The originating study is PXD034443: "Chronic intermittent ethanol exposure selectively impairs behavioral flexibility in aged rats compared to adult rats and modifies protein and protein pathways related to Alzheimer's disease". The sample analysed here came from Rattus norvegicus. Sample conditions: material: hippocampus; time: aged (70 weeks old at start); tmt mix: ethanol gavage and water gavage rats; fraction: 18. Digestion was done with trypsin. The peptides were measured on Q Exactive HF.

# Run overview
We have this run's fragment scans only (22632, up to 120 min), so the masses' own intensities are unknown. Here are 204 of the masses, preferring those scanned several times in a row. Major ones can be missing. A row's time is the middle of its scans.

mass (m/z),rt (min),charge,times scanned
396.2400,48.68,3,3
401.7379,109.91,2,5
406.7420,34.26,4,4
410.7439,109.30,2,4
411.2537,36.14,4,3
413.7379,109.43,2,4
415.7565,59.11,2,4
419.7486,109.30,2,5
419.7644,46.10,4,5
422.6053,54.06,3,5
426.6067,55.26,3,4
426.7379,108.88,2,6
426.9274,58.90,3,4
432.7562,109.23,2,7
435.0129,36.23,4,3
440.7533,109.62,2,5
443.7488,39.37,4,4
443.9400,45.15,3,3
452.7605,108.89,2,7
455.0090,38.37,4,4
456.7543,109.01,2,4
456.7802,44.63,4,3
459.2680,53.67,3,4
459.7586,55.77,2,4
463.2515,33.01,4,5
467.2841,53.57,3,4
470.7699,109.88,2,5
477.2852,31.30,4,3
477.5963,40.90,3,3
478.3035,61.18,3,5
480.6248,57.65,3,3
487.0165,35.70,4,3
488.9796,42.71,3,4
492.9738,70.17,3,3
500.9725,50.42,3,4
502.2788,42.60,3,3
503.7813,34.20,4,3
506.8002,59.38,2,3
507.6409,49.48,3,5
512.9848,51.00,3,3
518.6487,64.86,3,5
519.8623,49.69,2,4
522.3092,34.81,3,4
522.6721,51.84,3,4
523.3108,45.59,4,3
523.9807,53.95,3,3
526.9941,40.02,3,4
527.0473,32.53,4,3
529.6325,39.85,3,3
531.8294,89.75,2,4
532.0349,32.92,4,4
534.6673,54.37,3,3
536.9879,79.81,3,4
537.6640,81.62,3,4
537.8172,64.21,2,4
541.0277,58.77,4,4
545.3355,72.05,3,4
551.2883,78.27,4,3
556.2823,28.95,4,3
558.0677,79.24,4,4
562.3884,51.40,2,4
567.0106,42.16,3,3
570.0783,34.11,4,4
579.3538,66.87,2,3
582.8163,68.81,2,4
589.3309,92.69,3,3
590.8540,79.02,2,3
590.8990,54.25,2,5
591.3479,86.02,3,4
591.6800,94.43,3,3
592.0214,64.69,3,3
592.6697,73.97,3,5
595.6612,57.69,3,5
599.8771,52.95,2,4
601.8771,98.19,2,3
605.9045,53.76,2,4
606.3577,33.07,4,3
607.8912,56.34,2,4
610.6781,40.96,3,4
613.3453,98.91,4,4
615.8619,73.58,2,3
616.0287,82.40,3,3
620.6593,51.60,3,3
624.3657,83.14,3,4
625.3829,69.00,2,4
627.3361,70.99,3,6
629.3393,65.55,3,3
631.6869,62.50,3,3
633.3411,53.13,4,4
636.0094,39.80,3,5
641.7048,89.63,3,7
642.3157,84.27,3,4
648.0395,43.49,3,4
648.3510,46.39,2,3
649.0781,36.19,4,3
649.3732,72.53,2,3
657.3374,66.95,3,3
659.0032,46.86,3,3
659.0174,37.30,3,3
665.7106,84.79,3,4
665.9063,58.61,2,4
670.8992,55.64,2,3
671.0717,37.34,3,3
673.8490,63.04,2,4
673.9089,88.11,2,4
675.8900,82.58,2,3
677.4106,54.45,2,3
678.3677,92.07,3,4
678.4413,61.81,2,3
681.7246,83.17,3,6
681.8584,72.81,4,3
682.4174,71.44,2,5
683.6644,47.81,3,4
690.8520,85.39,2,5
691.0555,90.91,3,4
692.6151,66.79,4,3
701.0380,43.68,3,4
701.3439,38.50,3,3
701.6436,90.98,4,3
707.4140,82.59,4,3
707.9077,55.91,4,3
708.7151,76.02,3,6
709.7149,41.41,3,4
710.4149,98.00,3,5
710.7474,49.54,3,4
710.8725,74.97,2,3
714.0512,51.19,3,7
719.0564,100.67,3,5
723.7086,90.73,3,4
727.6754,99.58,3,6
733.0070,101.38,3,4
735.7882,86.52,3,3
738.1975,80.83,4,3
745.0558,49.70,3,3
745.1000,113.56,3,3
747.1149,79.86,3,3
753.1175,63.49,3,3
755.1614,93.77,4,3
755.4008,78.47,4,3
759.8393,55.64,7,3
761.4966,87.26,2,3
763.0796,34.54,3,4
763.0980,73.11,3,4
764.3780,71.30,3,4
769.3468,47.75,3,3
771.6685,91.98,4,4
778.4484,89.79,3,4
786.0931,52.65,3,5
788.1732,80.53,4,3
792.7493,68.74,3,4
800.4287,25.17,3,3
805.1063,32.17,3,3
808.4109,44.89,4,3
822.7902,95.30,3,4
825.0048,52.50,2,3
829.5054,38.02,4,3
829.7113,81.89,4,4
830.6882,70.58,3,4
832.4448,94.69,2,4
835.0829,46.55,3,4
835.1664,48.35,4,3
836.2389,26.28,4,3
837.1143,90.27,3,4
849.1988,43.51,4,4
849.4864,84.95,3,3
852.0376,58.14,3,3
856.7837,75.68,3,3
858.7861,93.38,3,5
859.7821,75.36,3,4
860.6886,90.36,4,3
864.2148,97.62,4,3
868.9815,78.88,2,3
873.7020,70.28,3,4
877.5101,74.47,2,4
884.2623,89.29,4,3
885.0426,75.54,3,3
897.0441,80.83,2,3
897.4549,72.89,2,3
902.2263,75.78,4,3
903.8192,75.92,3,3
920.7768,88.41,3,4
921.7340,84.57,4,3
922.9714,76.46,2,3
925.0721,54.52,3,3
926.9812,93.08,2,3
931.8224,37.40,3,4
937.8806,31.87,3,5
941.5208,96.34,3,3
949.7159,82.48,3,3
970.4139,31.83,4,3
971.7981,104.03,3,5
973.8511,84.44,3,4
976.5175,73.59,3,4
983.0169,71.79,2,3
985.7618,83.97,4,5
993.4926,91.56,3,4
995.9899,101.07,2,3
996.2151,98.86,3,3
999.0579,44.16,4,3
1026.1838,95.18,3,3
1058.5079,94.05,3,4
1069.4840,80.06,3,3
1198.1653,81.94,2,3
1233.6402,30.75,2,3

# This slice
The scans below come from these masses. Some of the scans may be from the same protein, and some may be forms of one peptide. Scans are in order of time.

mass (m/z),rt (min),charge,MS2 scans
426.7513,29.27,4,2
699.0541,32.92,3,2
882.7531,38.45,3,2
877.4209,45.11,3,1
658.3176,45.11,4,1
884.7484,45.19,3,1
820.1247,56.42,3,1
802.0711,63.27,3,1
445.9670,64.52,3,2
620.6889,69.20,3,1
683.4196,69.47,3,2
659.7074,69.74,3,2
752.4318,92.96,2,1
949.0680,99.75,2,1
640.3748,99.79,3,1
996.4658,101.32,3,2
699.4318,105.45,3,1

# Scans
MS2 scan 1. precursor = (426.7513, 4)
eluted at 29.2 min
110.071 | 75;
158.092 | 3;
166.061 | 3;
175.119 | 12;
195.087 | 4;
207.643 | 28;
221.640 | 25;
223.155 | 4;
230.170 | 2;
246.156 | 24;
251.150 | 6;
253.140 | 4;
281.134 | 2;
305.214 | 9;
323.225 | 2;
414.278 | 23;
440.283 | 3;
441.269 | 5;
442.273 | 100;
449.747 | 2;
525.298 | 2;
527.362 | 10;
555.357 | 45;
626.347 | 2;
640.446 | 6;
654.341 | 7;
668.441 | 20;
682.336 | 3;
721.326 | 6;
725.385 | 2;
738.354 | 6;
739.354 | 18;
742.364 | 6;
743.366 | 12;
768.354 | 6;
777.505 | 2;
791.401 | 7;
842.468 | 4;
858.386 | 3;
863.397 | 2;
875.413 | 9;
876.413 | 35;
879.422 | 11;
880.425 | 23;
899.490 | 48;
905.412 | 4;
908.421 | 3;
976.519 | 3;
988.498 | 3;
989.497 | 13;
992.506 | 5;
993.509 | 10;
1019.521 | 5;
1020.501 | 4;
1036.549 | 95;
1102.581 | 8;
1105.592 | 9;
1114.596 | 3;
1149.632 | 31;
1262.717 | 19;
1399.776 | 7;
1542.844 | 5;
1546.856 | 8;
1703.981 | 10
Leading candidate: [+304.2071]-IHLHGNNYK[+304.2071]
Posterior probability: 70%
Runners-up: [+304.2071]-HILHGNNYK[+304.2071] [15%]; another sequence or form [15%]
The order of two neighbouring residues is in doubt.
Source protein: Alpha-tocopherol transfer protein (Ttpa, P41034), if the peptide is right
Labelled peaks for the leading candidate:
| m/z | ion |
|---|---|
| 110.071 | H immonium |
| 305.214 | whole tag |
| 527.362 | a2 |
| 555.357 | b2 |
| 640.446 | a3 |
| 668.441 | b3 |
| 842.468 | y4 |
| 899.490 | y5 |
| 1019.521 | y6-NH3 |
| 1036.549 | y6 |
| 1149.632 | y7 |
| 1703.981 | precursor |

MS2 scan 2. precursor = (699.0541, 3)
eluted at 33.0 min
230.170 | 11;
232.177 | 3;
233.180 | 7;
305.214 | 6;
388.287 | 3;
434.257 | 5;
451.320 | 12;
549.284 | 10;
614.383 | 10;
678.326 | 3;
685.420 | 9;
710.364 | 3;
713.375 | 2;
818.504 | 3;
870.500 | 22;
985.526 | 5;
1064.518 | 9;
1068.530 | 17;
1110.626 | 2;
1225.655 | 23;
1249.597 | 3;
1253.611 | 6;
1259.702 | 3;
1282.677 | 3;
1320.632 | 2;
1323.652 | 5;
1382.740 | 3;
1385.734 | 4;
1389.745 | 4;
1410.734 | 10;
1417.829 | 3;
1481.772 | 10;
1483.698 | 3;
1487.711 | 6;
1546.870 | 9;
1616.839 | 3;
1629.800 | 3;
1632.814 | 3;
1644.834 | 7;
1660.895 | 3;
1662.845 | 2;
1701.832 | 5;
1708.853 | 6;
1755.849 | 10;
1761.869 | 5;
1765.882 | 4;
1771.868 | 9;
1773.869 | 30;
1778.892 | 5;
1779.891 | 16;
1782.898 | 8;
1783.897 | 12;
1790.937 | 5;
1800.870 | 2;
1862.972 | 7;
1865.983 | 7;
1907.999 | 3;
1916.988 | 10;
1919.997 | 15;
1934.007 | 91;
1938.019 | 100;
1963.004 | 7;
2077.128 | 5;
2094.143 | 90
Leading candidate: [+304.2071]-EDEK[+304.2071]DGQAYK[+304.2071]
Posterior probability: 99%
Source protein: Protein associated with LIN7 2, MAGUK p55 family member (Pals2, B5DFE0)
Labelled peaks:
| m/z | ion |
|---|---|
| 305.214 | whole tag |
| 434.257 | b1 |
| 451.320 | y1 |
| 549.284 | b2 |
| 614.383 | y2 |
| 678.326 | b3 |
| 685.420 | y3 |
| 870.500 | y5 |
| 985.526 | y6 |
| 1110.626 | b4 |
| 1225.655 | b5 |
| 1282.677 | b6 |
| 1382.740 | a7 |
| 1410.734 | b7 |
| 1417.829 | y7 |
| 1481.772 | b8 |
| 1546.870 | y8 |
| 1616.839 | a9 |
| 1644.834 | b9 |

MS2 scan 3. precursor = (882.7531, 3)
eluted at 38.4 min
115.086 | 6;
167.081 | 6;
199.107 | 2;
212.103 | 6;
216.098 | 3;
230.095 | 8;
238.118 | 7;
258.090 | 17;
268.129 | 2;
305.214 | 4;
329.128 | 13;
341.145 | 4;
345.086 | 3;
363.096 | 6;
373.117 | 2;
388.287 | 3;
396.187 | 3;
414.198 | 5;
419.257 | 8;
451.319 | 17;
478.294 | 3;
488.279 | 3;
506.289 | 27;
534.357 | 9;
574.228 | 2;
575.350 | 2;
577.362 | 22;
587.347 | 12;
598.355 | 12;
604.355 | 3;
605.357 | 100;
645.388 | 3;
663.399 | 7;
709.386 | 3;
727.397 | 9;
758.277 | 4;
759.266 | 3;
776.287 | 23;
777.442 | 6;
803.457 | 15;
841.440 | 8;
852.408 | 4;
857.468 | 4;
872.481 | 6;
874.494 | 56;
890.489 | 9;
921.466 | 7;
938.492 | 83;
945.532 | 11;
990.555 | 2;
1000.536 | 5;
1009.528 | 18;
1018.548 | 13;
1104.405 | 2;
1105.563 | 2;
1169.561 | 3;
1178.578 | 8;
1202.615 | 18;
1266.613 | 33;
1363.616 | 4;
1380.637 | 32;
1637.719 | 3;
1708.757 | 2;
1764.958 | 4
Leading candidate: [+304.2071]-NSVPTSQC[+57.0215]SDPC[+57.0215]APNEM[+15.9949]K[+304.2071]
Posterior probability: 99%
Source protein: Metabotropic glutamate receptor 3 (Grm3, P31422)
Labelled peaks:
| m/z | ion |
|---|---|
| 199.107 | PT internal |
| 212.103 | PN internal |
| 216.098 | SQ internal |
| 230.095 | PC[+57.0215]-CO internal |
| 258.090 | PC[+57.0215] internal |
| 305.214 | whole tag |
| 329.128 | PC[+57.0215]A internal |
| 341.145 | PNE internal |
| 345.086 | C[+57.0215]SD-H2O internal |
| 363.096 | C[+57.0215]SD internal |
| 373.117 | DPC[+57.0215] internal |
| 414.198 | PTSQ internal |
| 419.257 | b1 |
| 451.319 | y1 |
| 478.294 | a2 |
| 488.279 | b2-H2O |
| 506.289 | b2 |
| 534.357 | y2-CH4SO |
| 574.228 | PTSQC[+57.0215] internal |
| 577.362 | a3 |
| 587.347 | b3-H2O |
| 598.355 | y2 |
| 605.357 | b3 |
| 663.399 | y3-CH4SO |
| 709.386 | y3-H2O |
| 727.397 | y3 |
| 777.442 | y4-CH4SO |
| 803.457 | b5 |
| 841.440 | y4 |
| 872.481 | b6-H2O |
| 874.494 | y5-CH4SO |
| 890.489 | b6 |
| 921.466 | y5-NH3 |
| 938.492 | y5 |
| 945.532 | y6-CH4SO |
| 990.555 | a7 |
| 1000.536 | b7-H2O |
| 1009.528 | y6 |
| 1018.548 | b7 |
| 1105.563 | y7-CH4SO |
| 1169.561 | y7 |
| 1178.578 | b8 |
| 1202.615 | y8-CH4SO |
| 1266.613 | y8 |
| 1363.616 | b10-NH3 |
| 1380.637 | b10 |
| 1637.719 | b12 |
| 1708.757 | b13 |

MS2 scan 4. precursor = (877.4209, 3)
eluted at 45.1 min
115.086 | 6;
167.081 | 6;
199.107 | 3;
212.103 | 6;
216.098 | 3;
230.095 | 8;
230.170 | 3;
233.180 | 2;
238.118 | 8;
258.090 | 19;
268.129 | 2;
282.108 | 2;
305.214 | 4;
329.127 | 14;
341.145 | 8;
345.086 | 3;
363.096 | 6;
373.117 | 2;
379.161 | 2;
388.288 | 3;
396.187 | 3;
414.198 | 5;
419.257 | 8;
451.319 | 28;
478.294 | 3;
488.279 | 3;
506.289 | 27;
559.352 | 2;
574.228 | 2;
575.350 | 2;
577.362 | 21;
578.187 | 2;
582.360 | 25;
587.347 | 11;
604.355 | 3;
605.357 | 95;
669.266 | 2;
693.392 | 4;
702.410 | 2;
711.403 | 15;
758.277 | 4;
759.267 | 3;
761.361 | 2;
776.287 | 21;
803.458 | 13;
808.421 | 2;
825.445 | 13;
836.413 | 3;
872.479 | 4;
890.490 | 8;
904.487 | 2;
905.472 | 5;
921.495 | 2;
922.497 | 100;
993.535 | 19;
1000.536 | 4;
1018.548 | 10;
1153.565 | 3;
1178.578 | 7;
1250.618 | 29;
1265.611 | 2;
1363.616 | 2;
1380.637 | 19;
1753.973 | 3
Compared with scan 3, the neutral mass is about 16.00 Da lighter. Shared peaks include that scan's b2, b3, b5, b6, b7, b8, b10 and y1. Shifted by that mass: that scan's y2 to 582.360, y3 to 711.403, y4 to 825.445, y5 to 922.497, y6 to 993.535.
Leading candidate: [+304.2071]-NSVPTSQC[+57.0215]SDPC[+57.0215]APNEMK[+304.2071]
Posterior probability: 99%
Source protein: Metabotropic glutamate receptor 3 (Grm3, P31422)
Labelled peaks:
| m/z | ion |
|---|---|
| 199.107 | PT internal |
| 212.103 | PN internal |
| 216.098 | SQ internal |
| 230.095 | PC[+57.0215]-CO internal |
| 258.090 | PC[+57.0215] internal |
| 305.214 | whole tag |
| 329.127 | PC[+57.0215]A internal |
| 341.145 | PNE internal |
| 345.086 | C[+57.0215]SD-H2O internal |
| 363.096 | C[+57.0215]SD internal |
| 373.117 | DPC[+57.0215] internal |
| 414.198 | PTSQ internal |
| 419.257 | b1 |
| 451.319 | y1 |
| 478.294 | a2 |
| 488.279 | b2-H2O |
| 506.289 | b2 |
| 574.228 | PTSQC[+57.0215] internal |
| 577.362 | a3 |
| 582.360 | y2 |
| 587.347 | b3-H2O |
| 605.357 | b3 |
| 669.266 | PC[+57.0215]APNE internal |
| 693.392 | y3-H2O |
| 702.410 | b4 |
| 711.403 | y3 |
| 803.458 | b5 |
| 808.421 | y4-NH3 |
| 825.445 | y4 |
| 872.479 | b6-H2O |
| 890.490 | b6 |
| 904.487 | y5-H2O |
| 905.472 | y5-NH3 |
| 922.497 | y5 |
| 993.535 | y6 |
| 1000.536 | b7-H2O |
| 1018.548 | b7 |
| 1153.565 | y7 |
| 1178.578 | b8 |
| 1250.618 | y8 |
| 1265.611 | b9 |
| 1363.616 | b10-NH3 |
| 1380.637 | b10 |

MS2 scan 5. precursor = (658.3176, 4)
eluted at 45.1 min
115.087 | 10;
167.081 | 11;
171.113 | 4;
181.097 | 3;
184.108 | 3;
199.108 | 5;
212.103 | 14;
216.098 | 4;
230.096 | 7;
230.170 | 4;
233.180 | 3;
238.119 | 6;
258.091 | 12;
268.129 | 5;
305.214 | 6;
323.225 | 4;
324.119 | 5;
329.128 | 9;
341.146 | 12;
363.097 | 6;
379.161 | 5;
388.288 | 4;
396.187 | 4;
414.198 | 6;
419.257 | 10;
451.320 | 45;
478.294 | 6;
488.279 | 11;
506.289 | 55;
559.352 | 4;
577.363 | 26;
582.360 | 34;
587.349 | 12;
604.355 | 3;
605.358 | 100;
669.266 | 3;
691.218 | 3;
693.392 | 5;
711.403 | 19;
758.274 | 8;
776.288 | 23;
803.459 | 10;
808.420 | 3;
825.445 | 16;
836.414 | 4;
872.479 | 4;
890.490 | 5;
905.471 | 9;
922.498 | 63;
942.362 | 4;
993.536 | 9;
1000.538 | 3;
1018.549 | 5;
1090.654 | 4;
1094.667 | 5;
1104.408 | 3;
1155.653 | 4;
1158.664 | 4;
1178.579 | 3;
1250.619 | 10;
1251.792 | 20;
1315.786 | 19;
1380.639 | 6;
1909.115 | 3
Same neutral mass as scan 4, in a different charge state and at about the same time. The peaks in common include that scan's b10, y1, y2, y3, y4, y5, y6 and y8.
Leading candidate: [+304.2071]-NSVPTSQC[+57.0215]SDPC[+57.0215]APNEMK[+304.2071]
Posterior probability: 99%
Source protein: Metabotropic glutamate receptor 3 (Grm3, P31422)
Labelled peaks:
| m/z | ion |
|---|---|
| 171.113 | PT-CO internal |
| 181.097 | PT-H2O internal |
| 184.108 | PN-CO internal |
| 199.108 | PT internal |
| 212.103 | PN internal |
| 216.098 | SQ internal |
| 230.096 | PC[+57.0215]-CO internal |
| 258.091 | PC[+57.0215] internal |
| 305.214 | whole tag |
| 329.128 | PC[+57.0215]A internal |
| 341.146 | PNE internal |
| 363.097 | C[+57.0215]SD internal |
| 414.198 | PTSQ internal |
| 419.257 | b1 |
| 451.320 | y1 |
| 478.294 | a2 |
| 488.279 | b2-H2O |
| 506.289 | b2 |
| 577.363 | a3 |
| 582.360 | y2 |
| 587.349 | b3-H2O |
| 605.358 | b3 |
| 669.266 | PC[+57.0215]APNE internal |
| 693.392 | y3-H2O |
| 711.403 | y3 |
| 803.459 | b5 |
| 808.420 | y4-NH3 |
| 825.445 | y4 |
| 872.479 | b6-H2O |
| 890.490 | b6 |
| 905.471 | y5-NH3 |
| 922.498 | y5 |
| 993.536 | y6 |
| 1000.538 | b7-H2O |
| 1018.549 | b7 |
| 1178.579 | b8 |
| 1250.619 | y8 |
| 1380.639 | b10 |

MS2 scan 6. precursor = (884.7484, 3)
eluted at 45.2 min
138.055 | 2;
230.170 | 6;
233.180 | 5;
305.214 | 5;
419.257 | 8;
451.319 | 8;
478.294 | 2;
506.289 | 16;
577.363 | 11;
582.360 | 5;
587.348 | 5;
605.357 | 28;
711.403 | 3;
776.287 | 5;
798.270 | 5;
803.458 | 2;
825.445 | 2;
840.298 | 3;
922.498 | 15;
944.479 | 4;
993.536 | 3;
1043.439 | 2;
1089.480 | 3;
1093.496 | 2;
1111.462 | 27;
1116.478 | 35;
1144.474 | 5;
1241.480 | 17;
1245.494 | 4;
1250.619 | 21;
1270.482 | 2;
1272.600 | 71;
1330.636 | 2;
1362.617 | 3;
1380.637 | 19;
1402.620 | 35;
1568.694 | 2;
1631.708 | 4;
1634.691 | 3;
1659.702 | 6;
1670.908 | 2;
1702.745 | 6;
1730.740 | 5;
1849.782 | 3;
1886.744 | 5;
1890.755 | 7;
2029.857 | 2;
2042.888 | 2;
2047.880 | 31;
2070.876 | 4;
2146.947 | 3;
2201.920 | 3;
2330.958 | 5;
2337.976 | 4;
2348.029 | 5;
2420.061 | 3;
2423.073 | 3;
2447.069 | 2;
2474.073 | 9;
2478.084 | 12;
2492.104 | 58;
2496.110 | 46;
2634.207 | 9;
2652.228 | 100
Compared with scan 5, this peptide measures about 21.98 Da heavier. Shared peaks include that scan's b5, y1, y2, y3, y4, y5, y6 and y8. Moved by the same mass: that scan's b10 to 1402.620.
Leading candidate: [+304.2071]-NSVPTSQC[+57.0215]SDPC[+57.0215]APNEMK[+304.2071], carrying a sodium ion in place of a proton (+21.982 Da) at an undetermined site
Posterior probability: 90%
Source protein: Metabotropic glutamate receptor 3 (Grm3, P31422)
Labelled peaks:
| m/z | ion |
|---|---|
| 305.214 | whole tag |
| 419.257 | b1 |
| 451.319 | y1 |
| 478.294 | a2 |
| 506.289 | b2 |
| 577.363 | a3 |
| 582.360 | y2 |
| 587.348 | b3-H2O |
| 605.357 | b3 |
| 711.403 | y3 |
| 803.458 | b5 |
| 825.445 | y4 |
| 922.498 | y5 |
| 993.536 | y6 |
| 1250.619 | y8 |
| 1402.620 | b10 |
| 1631.708 | a12 |
| 1634.691 | y11 |
| 1659.702 | b12 |
| 1702.745 | a13 |
| 1730.740 | b13 |
| 1849.782 | y13 |
| 2029.857 | y15-H2O |
| 2042.888 | a16 |
| 2047.880 | y15 |
| 2070.876 | b16 |
| 2146.947 | y16 |
| 2201.920 | b17 |
| 2652.228 | precursor |

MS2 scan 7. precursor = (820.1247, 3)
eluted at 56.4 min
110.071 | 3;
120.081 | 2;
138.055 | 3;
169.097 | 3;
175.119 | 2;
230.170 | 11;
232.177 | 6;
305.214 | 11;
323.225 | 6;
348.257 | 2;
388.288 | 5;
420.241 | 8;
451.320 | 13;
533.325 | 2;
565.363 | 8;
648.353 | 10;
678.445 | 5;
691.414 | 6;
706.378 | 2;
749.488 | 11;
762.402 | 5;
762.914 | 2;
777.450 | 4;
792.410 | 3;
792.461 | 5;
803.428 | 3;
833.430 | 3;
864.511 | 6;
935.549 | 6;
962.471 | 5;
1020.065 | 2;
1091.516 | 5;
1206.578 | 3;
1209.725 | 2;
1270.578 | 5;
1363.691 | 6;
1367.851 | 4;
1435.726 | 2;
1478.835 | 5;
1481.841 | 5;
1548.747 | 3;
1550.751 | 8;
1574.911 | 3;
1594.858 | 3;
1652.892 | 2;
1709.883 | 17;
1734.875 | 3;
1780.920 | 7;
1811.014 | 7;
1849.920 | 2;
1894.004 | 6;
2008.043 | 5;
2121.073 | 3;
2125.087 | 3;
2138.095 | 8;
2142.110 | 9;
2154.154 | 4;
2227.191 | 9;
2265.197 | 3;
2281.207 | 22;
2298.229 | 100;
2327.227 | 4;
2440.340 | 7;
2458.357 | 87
Leading candidate: [+304.2071]-DLDNAEEK[+304.2071]ADALNK[+304.2071]
Posterior probability: 99%
Source protein: RAB GTPase activating protein 1 (Rabgap1, D3ZX42)
Labelled peaks:
| m/z | ion |
|---|---|
| 305.214 | whole tag |
| 420.241 | b1 |
| 451.320 | y1 |
| 533.325 | b2 |
| 565.363 | y2 |
| 648.353 | b3 |
| 678.445 | y3 |
| 749.488 | y4 |
| 762.402 | b4 |
| 833.430 | b5 |
| 864.511 | y5 |
| 935.549 | y6 |
| 962.471 | b6 |
| 1020.065 | y13^2 |
| 1091.516 | b7 |
| 1367.851 | y7 |
| 1594.858 | b9 |
| 1709.883 | b10 |
| 1780.920 | b11 |
| 1811.014 | y11 |
| 1894.004 | b12 |
| 2008.043 | b13 |
| 2458.357 | precursor |

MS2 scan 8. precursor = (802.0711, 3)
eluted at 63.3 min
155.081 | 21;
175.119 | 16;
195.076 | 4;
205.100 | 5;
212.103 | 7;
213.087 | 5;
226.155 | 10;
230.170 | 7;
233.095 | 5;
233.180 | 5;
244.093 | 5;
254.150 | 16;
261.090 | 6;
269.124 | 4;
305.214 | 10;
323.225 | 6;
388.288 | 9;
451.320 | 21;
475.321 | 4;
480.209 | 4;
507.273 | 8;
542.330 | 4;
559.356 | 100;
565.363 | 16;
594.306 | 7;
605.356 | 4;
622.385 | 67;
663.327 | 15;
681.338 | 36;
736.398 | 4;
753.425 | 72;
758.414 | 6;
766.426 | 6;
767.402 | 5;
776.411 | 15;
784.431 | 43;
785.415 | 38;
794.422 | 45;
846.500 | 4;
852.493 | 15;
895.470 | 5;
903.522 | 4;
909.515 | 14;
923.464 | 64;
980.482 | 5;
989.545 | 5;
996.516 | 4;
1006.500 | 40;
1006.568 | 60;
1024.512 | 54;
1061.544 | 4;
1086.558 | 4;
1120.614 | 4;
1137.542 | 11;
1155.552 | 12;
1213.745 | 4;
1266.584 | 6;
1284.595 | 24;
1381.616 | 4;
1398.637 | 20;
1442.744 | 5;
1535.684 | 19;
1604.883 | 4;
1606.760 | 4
Leading candidate: [+304.2071]-SDSSLETMENPGVMGNK[+304.2071]
Posterior probability: 99%
Source protein: Inositol polyphosphate-5-phosphatase F (Inpp5f, A0A8I5ZLP4)
Labelled peaks:
| m/z | ion |
|---|---|
| 155.081 | PG internal |
| 205.100 | TM-CO internal |
| 212.103 | NP internal |
| 233.095 | TM internal |
| 244.093 | EN internal |
| 254.150 | PGV internal |
| 261.090 | ME internal |
| 269.124 | NPG internal |
| 305.214 | whole tag |
| 451.320 | y1 |
| 507.273 | b2 |
| 565.363 | y2 |
| 594.306 | b3 |
| 605.356 | y3-NH3 |
| 622.385 | y3 |
| 663.327 | b4-H2O |
| 681.338 | b4 |
| 736.398 | y4-NH3 |
| 753.425 | y4 |
| 766.426 | a5 |
| 776.411 | b5-H2O |
| 794.422 | b5 |
| 852.493 | y5 |
| 895.470 | a6 |
| 909.515 | y6 |
| 923.464 | b6 |
| 989.545 | y7-NH3 |
| 996.516 | a7 |
| 1006.500 | b7-H2O |
| 1006.568 | y7 |
| 1024.512 | b7 |
| 1120.614 | y8 |
| 1137.542 | b8-H2O |
| 1155.552 | b8 |
| 1266.584 | b9-H2O |
| 1284.595 | b9 |
| 1381.616 | b10-NH3 |
| 1398.637 | b10 |
| 1535.684 | b12-NH3 |

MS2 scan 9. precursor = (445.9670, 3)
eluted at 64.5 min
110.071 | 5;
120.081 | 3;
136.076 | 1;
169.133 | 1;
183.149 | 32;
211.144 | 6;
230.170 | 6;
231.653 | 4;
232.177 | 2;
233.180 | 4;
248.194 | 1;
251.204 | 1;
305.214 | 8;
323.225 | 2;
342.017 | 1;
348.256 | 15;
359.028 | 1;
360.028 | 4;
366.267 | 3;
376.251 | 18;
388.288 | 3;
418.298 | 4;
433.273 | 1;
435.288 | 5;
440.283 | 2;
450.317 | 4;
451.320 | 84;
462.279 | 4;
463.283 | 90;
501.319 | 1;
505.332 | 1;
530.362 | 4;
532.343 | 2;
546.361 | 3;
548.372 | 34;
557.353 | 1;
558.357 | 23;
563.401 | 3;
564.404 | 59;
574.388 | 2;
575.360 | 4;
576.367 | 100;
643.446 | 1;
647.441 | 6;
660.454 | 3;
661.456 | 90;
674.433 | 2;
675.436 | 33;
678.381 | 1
Leading candidate: [+304.2071]-ASIVPLK[+304.2071]
Posterior probability: 98%
Source protein: ATP synthase F(0) complex subunit f, mitochondrial (Atp5mf, D3ZAF6)
Labelled peaks:
| m/z | ion |
|---|---|
| 183.149 | PL-CO internal |
| 211.144 | PL internal |
| 305.214 | whole tag |
| 348.256 | a1 |
| 376.251 | b1 |
| 435.288 | a2 |
| 451.320 | y1 |
| 463.283 | b2 |
| 548.372 | a3 |
| 558.357 | b3-H2O |
| 564.404 | y2 |
| 576.367 | b3 |
| 643.446 | y3-H2O |
| 647.441 | a4 |
| 661.456 | y3 |
| 675.436 | b4 |

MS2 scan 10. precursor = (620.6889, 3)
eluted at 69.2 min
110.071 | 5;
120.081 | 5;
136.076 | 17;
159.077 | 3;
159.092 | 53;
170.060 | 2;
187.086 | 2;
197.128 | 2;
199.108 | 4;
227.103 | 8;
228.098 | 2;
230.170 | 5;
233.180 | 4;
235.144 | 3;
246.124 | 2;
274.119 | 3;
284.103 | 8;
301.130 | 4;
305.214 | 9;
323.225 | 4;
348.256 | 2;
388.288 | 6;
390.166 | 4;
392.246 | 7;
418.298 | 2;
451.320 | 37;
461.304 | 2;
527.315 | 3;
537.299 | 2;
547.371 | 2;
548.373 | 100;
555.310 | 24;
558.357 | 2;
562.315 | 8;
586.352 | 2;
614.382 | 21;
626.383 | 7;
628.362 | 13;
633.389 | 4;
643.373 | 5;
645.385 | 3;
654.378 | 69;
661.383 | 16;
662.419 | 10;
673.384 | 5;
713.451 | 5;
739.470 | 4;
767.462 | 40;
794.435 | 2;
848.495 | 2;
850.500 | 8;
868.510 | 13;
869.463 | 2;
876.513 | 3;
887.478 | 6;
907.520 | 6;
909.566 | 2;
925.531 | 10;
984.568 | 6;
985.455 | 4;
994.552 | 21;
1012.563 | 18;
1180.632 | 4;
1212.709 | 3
Leading candidate: [+304.2071]-SYVITGSWNPK[+304.2071]
Posterior probability: 99%
Source protein: RAB GTPase activating protein 1 (Rabgap1, D3ZX42)
Labelled peaks:
| m/z | ion |
|---|---|
| 136.076 | Y immonium |
| 159.077 | TG internal |
| 159.092 | W immonium |
| 246.124 | SW-CO internal |
| 274.119 | SW internal |
| 301.130 | WN internal |
| 305.214 | whole tag |
| 392.246 | b1 |
| 451.320 | y1 |
| 527.315 | a2 |
| 537.299 | b2-H2O |
| 548.373 | y2 |
| 555.310 | b2 |
| 626.383 | a3 |
| 645.385 | y3-NH3 |
| 654.378 | b3 |
| 662.419 | y3 |
| 739.470 | a4 |
| 767.462 | b4 |
| 848.495 | y4 |
| 850.500 | b5-H2O |
| 868.510 | b5 |
| 907.520 | b6-H2O |
| 925.531 | b6 |
| 984.568 | a7 |
| 994.552 | b7-H2O |
| 1012.563 | b7 |
| 1180.632 | b8-H2O |

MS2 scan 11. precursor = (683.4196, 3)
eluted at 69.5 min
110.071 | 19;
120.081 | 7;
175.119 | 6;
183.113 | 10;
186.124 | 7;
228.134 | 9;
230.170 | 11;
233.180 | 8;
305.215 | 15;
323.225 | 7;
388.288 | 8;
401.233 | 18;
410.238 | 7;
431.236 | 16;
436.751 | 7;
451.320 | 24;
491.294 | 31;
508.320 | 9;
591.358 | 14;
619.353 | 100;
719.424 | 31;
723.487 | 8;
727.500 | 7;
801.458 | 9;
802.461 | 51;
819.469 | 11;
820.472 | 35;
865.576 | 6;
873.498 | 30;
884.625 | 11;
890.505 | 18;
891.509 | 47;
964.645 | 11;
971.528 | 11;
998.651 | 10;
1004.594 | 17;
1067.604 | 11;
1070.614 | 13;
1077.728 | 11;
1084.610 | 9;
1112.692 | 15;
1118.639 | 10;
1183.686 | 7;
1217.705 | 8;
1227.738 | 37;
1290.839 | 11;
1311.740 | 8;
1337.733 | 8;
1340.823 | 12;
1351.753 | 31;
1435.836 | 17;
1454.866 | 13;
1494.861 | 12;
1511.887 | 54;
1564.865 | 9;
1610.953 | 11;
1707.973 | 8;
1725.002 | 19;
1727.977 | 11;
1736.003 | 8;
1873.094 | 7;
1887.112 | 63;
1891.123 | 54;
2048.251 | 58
Leading candidate: [+304.2071]-K[+304.2071]QVIVNLVDQAGR
Posterior probability: 90%
Source protein: Inositol polyphosphate-5-phosphatase F (Inpp5f, A0A8I5ZLP4)
Labelled peaks:
| m/z | ion |
|---|---|
| 175.119 | y1 |
| 305.215 | whole tag |
| 431.236 | y4 |
| 865.576 | b2 |
| 964.645 | b3 |
| 971.528 | y9 |
| 1077.728 | b4 |
| 1084.610 | y10 |
| 1183.686 | y11 |
| 1290.839 | b6 |
| 1311.740 | y12 |
| 2048.251 | precursor |
Probable co-eluting peptide: [+304.2071]-WQVTAINVGNINNDK[+304.2071]K[+304.2071], charge 4, m/z 682.40; its peaks: y1 451.320, b2 619.353, b4 819.469, b5 890.505, y3 998.651, y4 1112.692

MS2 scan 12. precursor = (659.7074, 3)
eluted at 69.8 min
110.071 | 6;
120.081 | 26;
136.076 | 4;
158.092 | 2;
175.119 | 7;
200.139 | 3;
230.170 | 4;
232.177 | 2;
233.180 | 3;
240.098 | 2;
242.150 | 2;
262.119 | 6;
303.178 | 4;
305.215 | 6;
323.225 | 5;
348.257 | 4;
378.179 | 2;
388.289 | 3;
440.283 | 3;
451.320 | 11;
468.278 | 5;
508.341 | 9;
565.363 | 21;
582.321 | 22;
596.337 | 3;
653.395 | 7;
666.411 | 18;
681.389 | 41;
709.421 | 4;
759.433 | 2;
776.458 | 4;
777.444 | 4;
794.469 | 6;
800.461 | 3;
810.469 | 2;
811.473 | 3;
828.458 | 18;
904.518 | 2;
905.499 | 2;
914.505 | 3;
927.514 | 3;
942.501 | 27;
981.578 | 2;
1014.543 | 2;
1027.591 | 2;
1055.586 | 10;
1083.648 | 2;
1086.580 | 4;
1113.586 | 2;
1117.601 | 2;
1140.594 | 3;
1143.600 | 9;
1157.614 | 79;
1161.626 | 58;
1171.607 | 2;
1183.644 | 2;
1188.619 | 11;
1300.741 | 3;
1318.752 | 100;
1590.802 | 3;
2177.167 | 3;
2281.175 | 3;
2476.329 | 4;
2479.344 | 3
Leading candidate: [+304.2071]-YNVFNLQQTGGK[+304.2071]
Posterior probability: 99%
Source protein: Metabotropic glutamate receptor 3 (Grm3, P31422)
Labelled peaks:
| m/z | ion |
|---|---|
| 120.081 | F immonium |
| 136.076 | Y immonium |
| 305.215 | whole tag |
| 440.283 | a1 |
| 451.320 | y1 |
| 468.278 | b1 |
| 508.341 | y2 |
| 565.363 | y3 |
| 582.321 | b2 |
| 653.395 | a3 |
| 666.411 | y4 |
| 681.389 | b3 |
| 776.458 | y5-H2O |
| 777.444 | y5-NH3 |
| 794.469 | y5 |
| 800.461 | a4 |
| 828.458 | b4 |
| 904.518 | y6-H2O |
| 905.499 | y6-NH3 |
| 914.505 | a5 |
| 942.501 | b5 |
| 1027.591 | a6 |
| 1055.586 | b6 |
| 1183.644 | b7 |

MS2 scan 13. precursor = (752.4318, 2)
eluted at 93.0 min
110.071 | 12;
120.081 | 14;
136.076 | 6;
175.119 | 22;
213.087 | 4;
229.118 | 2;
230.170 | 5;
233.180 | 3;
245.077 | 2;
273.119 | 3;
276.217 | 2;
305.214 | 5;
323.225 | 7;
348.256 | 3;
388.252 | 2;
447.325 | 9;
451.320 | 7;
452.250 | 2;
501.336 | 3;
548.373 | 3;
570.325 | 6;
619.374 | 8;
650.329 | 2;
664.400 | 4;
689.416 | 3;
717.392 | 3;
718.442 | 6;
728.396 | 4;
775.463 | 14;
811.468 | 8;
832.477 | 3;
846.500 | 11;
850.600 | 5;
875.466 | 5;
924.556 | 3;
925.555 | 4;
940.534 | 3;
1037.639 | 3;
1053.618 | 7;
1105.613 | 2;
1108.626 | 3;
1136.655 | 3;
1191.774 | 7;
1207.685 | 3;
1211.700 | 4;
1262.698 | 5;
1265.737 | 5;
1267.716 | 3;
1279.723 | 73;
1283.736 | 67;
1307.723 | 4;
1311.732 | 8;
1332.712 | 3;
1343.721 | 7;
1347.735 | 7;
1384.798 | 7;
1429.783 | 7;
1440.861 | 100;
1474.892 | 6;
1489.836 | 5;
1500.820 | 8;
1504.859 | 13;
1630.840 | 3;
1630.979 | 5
Leading candidate: [+304.2071]-M[+15.9949]IYFLLLDR
Posterior probability: 90%
Source protein: Serine/threonine-protein kinase BRSK2 (Brsk2, D3ZML2)
Labelled peaks:
| m/z | ion |
|---|---|
| 120.081 | F immonium |
| 136.076 | Y immonium |
| 175.119 | y1 |
| 273.119 | y2-NH3 |
| 305.214 | whole tag |
| 452.250 | b1 |
| 501.336 | b2-CH4SO |
| 664.400 | b3-CH4SO |
| 728.396 | b3 |
| 811.468 | b4-CH4SO |
| 875.466 | b4 |
| 924.556 | b5-CH4SO |
| 1037.639 | b6-CH4SO |
| 1311.732 | b8-H2O |

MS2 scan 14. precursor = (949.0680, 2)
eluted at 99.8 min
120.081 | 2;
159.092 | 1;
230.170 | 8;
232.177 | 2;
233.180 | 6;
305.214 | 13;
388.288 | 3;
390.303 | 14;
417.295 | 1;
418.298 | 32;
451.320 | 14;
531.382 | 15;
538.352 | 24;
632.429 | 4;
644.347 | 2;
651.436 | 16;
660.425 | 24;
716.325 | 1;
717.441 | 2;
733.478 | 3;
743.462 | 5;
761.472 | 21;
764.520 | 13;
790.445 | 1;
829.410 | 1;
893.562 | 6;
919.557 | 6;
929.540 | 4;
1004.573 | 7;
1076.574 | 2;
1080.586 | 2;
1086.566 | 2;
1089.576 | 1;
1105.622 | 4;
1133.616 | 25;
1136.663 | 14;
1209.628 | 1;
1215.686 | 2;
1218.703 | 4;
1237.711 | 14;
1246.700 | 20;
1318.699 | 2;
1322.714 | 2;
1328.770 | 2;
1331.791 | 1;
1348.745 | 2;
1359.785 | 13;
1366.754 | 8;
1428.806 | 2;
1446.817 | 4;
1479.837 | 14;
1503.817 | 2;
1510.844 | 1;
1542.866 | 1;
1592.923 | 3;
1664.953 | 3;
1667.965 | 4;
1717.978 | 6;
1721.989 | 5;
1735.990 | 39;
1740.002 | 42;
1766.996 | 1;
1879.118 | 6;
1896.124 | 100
Leading candidate: [+304.2071]-ILETWGELLSK[+304.2071]
Posterior probability: 99%
Source protein: RAB GTPase activating protein 1 (Rabgap1, D3ZX42)
Labelled peaks:
| m/z | ion |
|---|---|
| 159.092 | W immonium |
| 305.214 | whole tag |
| 390.303 | a1 |
| 418.298 | b1 |
| 451.320 | y1 |
| 531.382 | b2 |
| 538.352 | y2 |
| 632.429 | a3 |
| 651.436 | y3 |
| 660.425 | b3 |
| 733.478 | a4 |
| 743.462 | b4-H2O |
| 761.472 | b4 |
| 764.520 | y4 |
| 893.562 | y5 |
| 929.540 | b5-H2O |
| 1004.573 | b6 |
| 1105.622 | a7 |
| 1133.616 | b7 |
| 1136.663 | y7 |
| 1218.703 | a8 |
| 1237.711 | y8 |
| 1246.700 | b8 |
| 1331.791 | a9 |
| 1348.745 | y9-H2O |
| 1359.785 | b9 |
| 1366.754 | y9 |
| 1428.806 | b10-H2O |
| 1446.817 | b10 |
| 1479.837 | y10 |

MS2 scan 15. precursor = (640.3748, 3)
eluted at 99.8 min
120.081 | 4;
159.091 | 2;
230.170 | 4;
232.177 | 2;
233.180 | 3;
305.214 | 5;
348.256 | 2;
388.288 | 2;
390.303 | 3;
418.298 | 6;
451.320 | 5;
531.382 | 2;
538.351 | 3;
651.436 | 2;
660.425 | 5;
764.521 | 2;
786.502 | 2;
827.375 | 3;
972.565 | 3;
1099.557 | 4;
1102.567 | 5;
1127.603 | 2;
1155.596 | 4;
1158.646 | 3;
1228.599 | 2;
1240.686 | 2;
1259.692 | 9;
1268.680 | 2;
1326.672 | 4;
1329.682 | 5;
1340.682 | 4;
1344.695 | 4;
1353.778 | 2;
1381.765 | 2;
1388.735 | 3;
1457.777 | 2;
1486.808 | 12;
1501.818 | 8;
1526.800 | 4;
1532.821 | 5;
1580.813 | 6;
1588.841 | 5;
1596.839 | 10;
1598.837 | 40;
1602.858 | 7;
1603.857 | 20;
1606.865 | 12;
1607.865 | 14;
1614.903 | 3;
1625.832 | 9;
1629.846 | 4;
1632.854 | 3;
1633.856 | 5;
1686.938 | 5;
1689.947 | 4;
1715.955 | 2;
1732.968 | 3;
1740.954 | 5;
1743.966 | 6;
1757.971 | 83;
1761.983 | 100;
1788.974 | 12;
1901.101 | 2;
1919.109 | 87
Leading candidate: [+304.2071]-ILETWGELLSK[+304.2071] with a sodium ion in place of a proton (+21.982 Da); the site is not settled
Posterior probability: 40%
Runners-up: another sequence or form [60%]
Source protein: RAB GTPase activating protein 1 (Rabgap1, D3ZX42), if the peptide is right
Labelled peaks:
| m/z | ion |
|---|---|
| 159.091 | W immonium |
| 305.214 | whole tag |
| 390.303 | a1 |
| 418.298 | b1 |
| 451.320 | y1 |
| 531.382 | b2 |
| 538.351 | y2 |
| 651.436 | y3 |
| 660.425 | b3 |
| 764.521 | y4 |
| 972.565 | y6 |
| 1127.603 | a7 |
| 1155.596 | b7 |
| 1158.646 | y7 |
| 1240.686 | a8 |
| 1259.692 | y8 |
| 1268.680 | b8 |
| 1353.778 | a9 |
| 1381.765 | b9 |
| 1388.735 | y9 |
| 1501.818 | y10 |
| 1919.109 | precursor |

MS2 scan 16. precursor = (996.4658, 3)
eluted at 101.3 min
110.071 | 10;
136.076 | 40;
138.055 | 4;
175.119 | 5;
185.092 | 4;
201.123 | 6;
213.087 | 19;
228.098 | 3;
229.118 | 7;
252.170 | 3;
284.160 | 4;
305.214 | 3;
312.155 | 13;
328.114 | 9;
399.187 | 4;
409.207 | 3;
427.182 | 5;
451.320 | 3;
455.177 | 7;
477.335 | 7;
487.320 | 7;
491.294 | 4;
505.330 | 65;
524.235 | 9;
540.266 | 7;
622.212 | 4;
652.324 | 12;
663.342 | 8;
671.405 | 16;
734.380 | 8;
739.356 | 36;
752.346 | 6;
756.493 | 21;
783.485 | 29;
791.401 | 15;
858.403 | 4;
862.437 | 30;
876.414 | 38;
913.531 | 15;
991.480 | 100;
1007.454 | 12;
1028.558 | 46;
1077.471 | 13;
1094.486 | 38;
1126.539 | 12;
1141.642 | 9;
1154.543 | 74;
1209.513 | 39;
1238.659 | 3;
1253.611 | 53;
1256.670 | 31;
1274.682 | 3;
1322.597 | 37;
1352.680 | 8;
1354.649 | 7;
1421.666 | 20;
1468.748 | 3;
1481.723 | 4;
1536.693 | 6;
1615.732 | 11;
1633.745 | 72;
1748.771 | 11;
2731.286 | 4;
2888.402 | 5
Leading candidate: [+304.2071]-SLPS[+79.9663]LEDIDPDVLDSMHSLGC[+57.0215]FR
Posterior probability: 95%
Source protein: Serine/threonine-protein kinase BRSK2 (Brsk2, D3ZML2)
Labelled peaks:
| m/z | ion |
|---|---|
| 110.071 | H immonium |
| 175.119 | y1 |
| 185.092 | DP-CO internal |
| 201.123 | SL internal |
| 213.087 | DP internal |
| 229.118 | DI internal |
| 305.214 | whole tag |
| 312.155 | PDV internal |
| 328.114 | DPD internal |
| 427.182 | DPDV internal |
| 477.335 | a2 |
| 487.320 | b2-H2O |
| 505.330 | b2 |
| 540.266 | PDVLD internal |
| 622.212 | PS[+79.9663]LED internal |
| 652.324 | y5 |
| 671.405 | b4-H3PO4 |
| 739.356 | y6 |
| 858.403 | y7-H2O |
| 876.414 | y7 |
| 913.531 | b6-H3PO4 |
| 1007.454 | y8 |
| 1028.558 | b7-H3PO4 |
| 1094.486 | y9 |
| 1126.539 | b7 |
| 1141.642 | b8-H3PO4 |
| 1209.513 | y10 |
| 1256.670 | b9-H3PO4 |
| 1322.597 | y11 |
| 1354.649 | b9 |
| 1421.666 | y12 |
| 1468.748 | b11-H3PO4 |
| 1536.693 | y13 |
| 1615.732 | y14-H2O |
| 1633.745 | y14 |
| 1748.771 | y15 |

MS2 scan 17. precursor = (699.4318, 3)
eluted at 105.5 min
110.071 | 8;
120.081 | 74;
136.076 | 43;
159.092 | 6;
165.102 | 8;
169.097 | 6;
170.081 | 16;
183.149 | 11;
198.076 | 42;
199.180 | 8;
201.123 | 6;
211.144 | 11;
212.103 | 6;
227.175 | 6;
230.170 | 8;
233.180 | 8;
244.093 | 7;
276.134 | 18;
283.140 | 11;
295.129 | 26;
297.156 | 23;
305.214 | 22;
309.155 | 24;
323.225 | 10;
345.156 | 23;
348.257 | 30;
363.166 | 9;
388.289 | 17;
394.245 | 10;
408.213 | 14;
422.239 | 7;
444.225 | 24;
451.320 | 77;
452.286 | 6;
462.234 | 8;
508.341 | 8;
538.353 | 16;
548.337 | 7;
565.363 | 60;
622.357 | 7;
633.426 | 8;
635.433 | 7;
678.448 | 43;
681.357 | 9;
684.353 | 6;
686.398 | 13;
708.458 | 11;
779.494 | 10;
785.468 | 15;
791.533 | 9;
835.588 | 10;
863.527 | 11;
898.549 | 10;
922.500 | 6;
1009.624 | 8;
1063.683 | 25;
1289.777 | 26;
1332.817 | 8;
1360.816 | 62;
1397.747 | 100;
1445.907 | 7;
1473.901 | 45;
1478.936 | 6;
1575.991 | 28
Leading candidate: [+304.2071]-FLILDRMLPELK[+304.2071]
Posterior probability: 45%
Runners-up: another sequence or form [55%]
Source protein: Proliferation-associated SNF2-like protein (Hells, M0R5Q8), if the peptide is right
Labelled peaks:
| m/z | ion |
|---|---|
| 120.081 | F immonium |
| 305.214 | whole tag |
| 451.320 | y1 |
| 452.286 | b1 |
| 565.363 | b2 |
| 678.448 | b3 |
| 791.533 | b4 |
| 1289.777 | b8-NH3 |

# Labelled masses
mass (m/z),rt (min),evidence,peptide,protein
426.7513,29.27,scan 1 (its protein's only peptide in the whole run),[+304.2071]-IHLHGNNYK[+304.2071] (uncertain),"Ttpa, if the peptide is right (rests on one peptide)"
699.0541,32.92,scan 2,[+304.2071]-EDEK[+304.2071]DGQAYK[+304.2071],Pals2
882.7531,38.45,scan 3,[+304.2071]-NSVPTSQC[+57.0215]SDPC[+57.0215]APNEM[+15.9949]K[+304.2071],Grm3
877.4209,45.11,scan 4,[+304.2071]-NSVPTSQC[+57.0215]SDPC[+57.0215]APNEMK[+304.2071],Grm3
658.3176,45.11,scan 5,[+304.2071]-NSVPTSQC[+57.0215]SDPC[+57.0215]APNEMK[+304.2071],Grm3
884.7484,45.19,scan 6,[+304.2071]-NSVPTSQC[+57.0215]SDPC[+57.0215]APNEMK[+304.2071] with a sodium ion in place of a proton (+21.982 Da) (unlocalised),Grm3
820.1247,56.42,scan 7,[+304.2071]-DLDNAEEK[+304.2071]ADALNK[+304.2071],Rabgap1
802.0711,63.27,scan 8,[+304.2071]-SDSSLETMENPGVMGNK[+304.2071],Inpp5f
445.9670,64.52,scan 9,[+304.2071]-ASIVPLK[+304.2071],Atp5mf
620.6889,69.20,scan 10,[+304.2071]-SYVITGSWNPK[+304.2071],Rabgap1
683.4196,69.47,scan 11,[+304.2071]-K[+304.2071]QVIVNLVDQAGR,Inpp5f
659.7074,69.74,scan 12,[+304.2071]-YNVFNLQQTGGK[+304.2071],Grm3
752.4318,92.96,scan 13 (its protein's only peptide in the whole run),[+304.2071]-M[+15.9949]IYFLLLDR,Brsk2 (rests on one peptide)
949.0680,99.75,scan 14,[+304.2071]-ILETWGELLSK[+304.2071],Rabgap1
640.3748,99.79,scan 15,"[+304.2071]-ILETWGELLSK[+304.2071] plus a sodium ion in place of a proton (+21.982 Da), site not determined (only a guess)","Rabgap1, if the peptide is right"
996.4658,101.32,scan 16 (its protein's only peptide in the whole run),[+304.2071]-SLPS[+79.9663]LEDIDPDVLDSMHSLGC[+57.0215]FR,Brsk2 (rests on one peptide)
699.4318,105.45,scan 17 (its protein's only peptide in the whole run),[+304.2071]-FLILDRMLPELK[+304.2071] (only a guess),"Hells, if the peptide is right (rests on one peptide)"

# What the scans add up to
- Scans 3, 4, 5, 6 and 12: 2 peptides of Metabotropic glutamate receptor 3 (Grm3, P31422). These scans cover residues 466-477 and 502-519 of its 879 residues.
- Scans 7, 10 and 14: 3 peptides of RAB GTPase activating protein 1 (Rabgap1, D3ZX42). These scans cover residues 374-384, 533-543 and 869-882 of its 1065 residues. Scan 15 may belong here too.
- Scans 8 and 11: 2 peptides of Inositol polyphosphate-5-phosphatase F (Inpp5f, A0A8I5ZLP4). These scans cover residues 380-392 and 836-852 of its 1140 residues.
- Scans 13 and 16: 2 peptides of Serine/threonine-protein kinase BRSK2 (Brsk2, D3ZML2). These scans cover residues 292-314 and 333-341 of its 735 residues.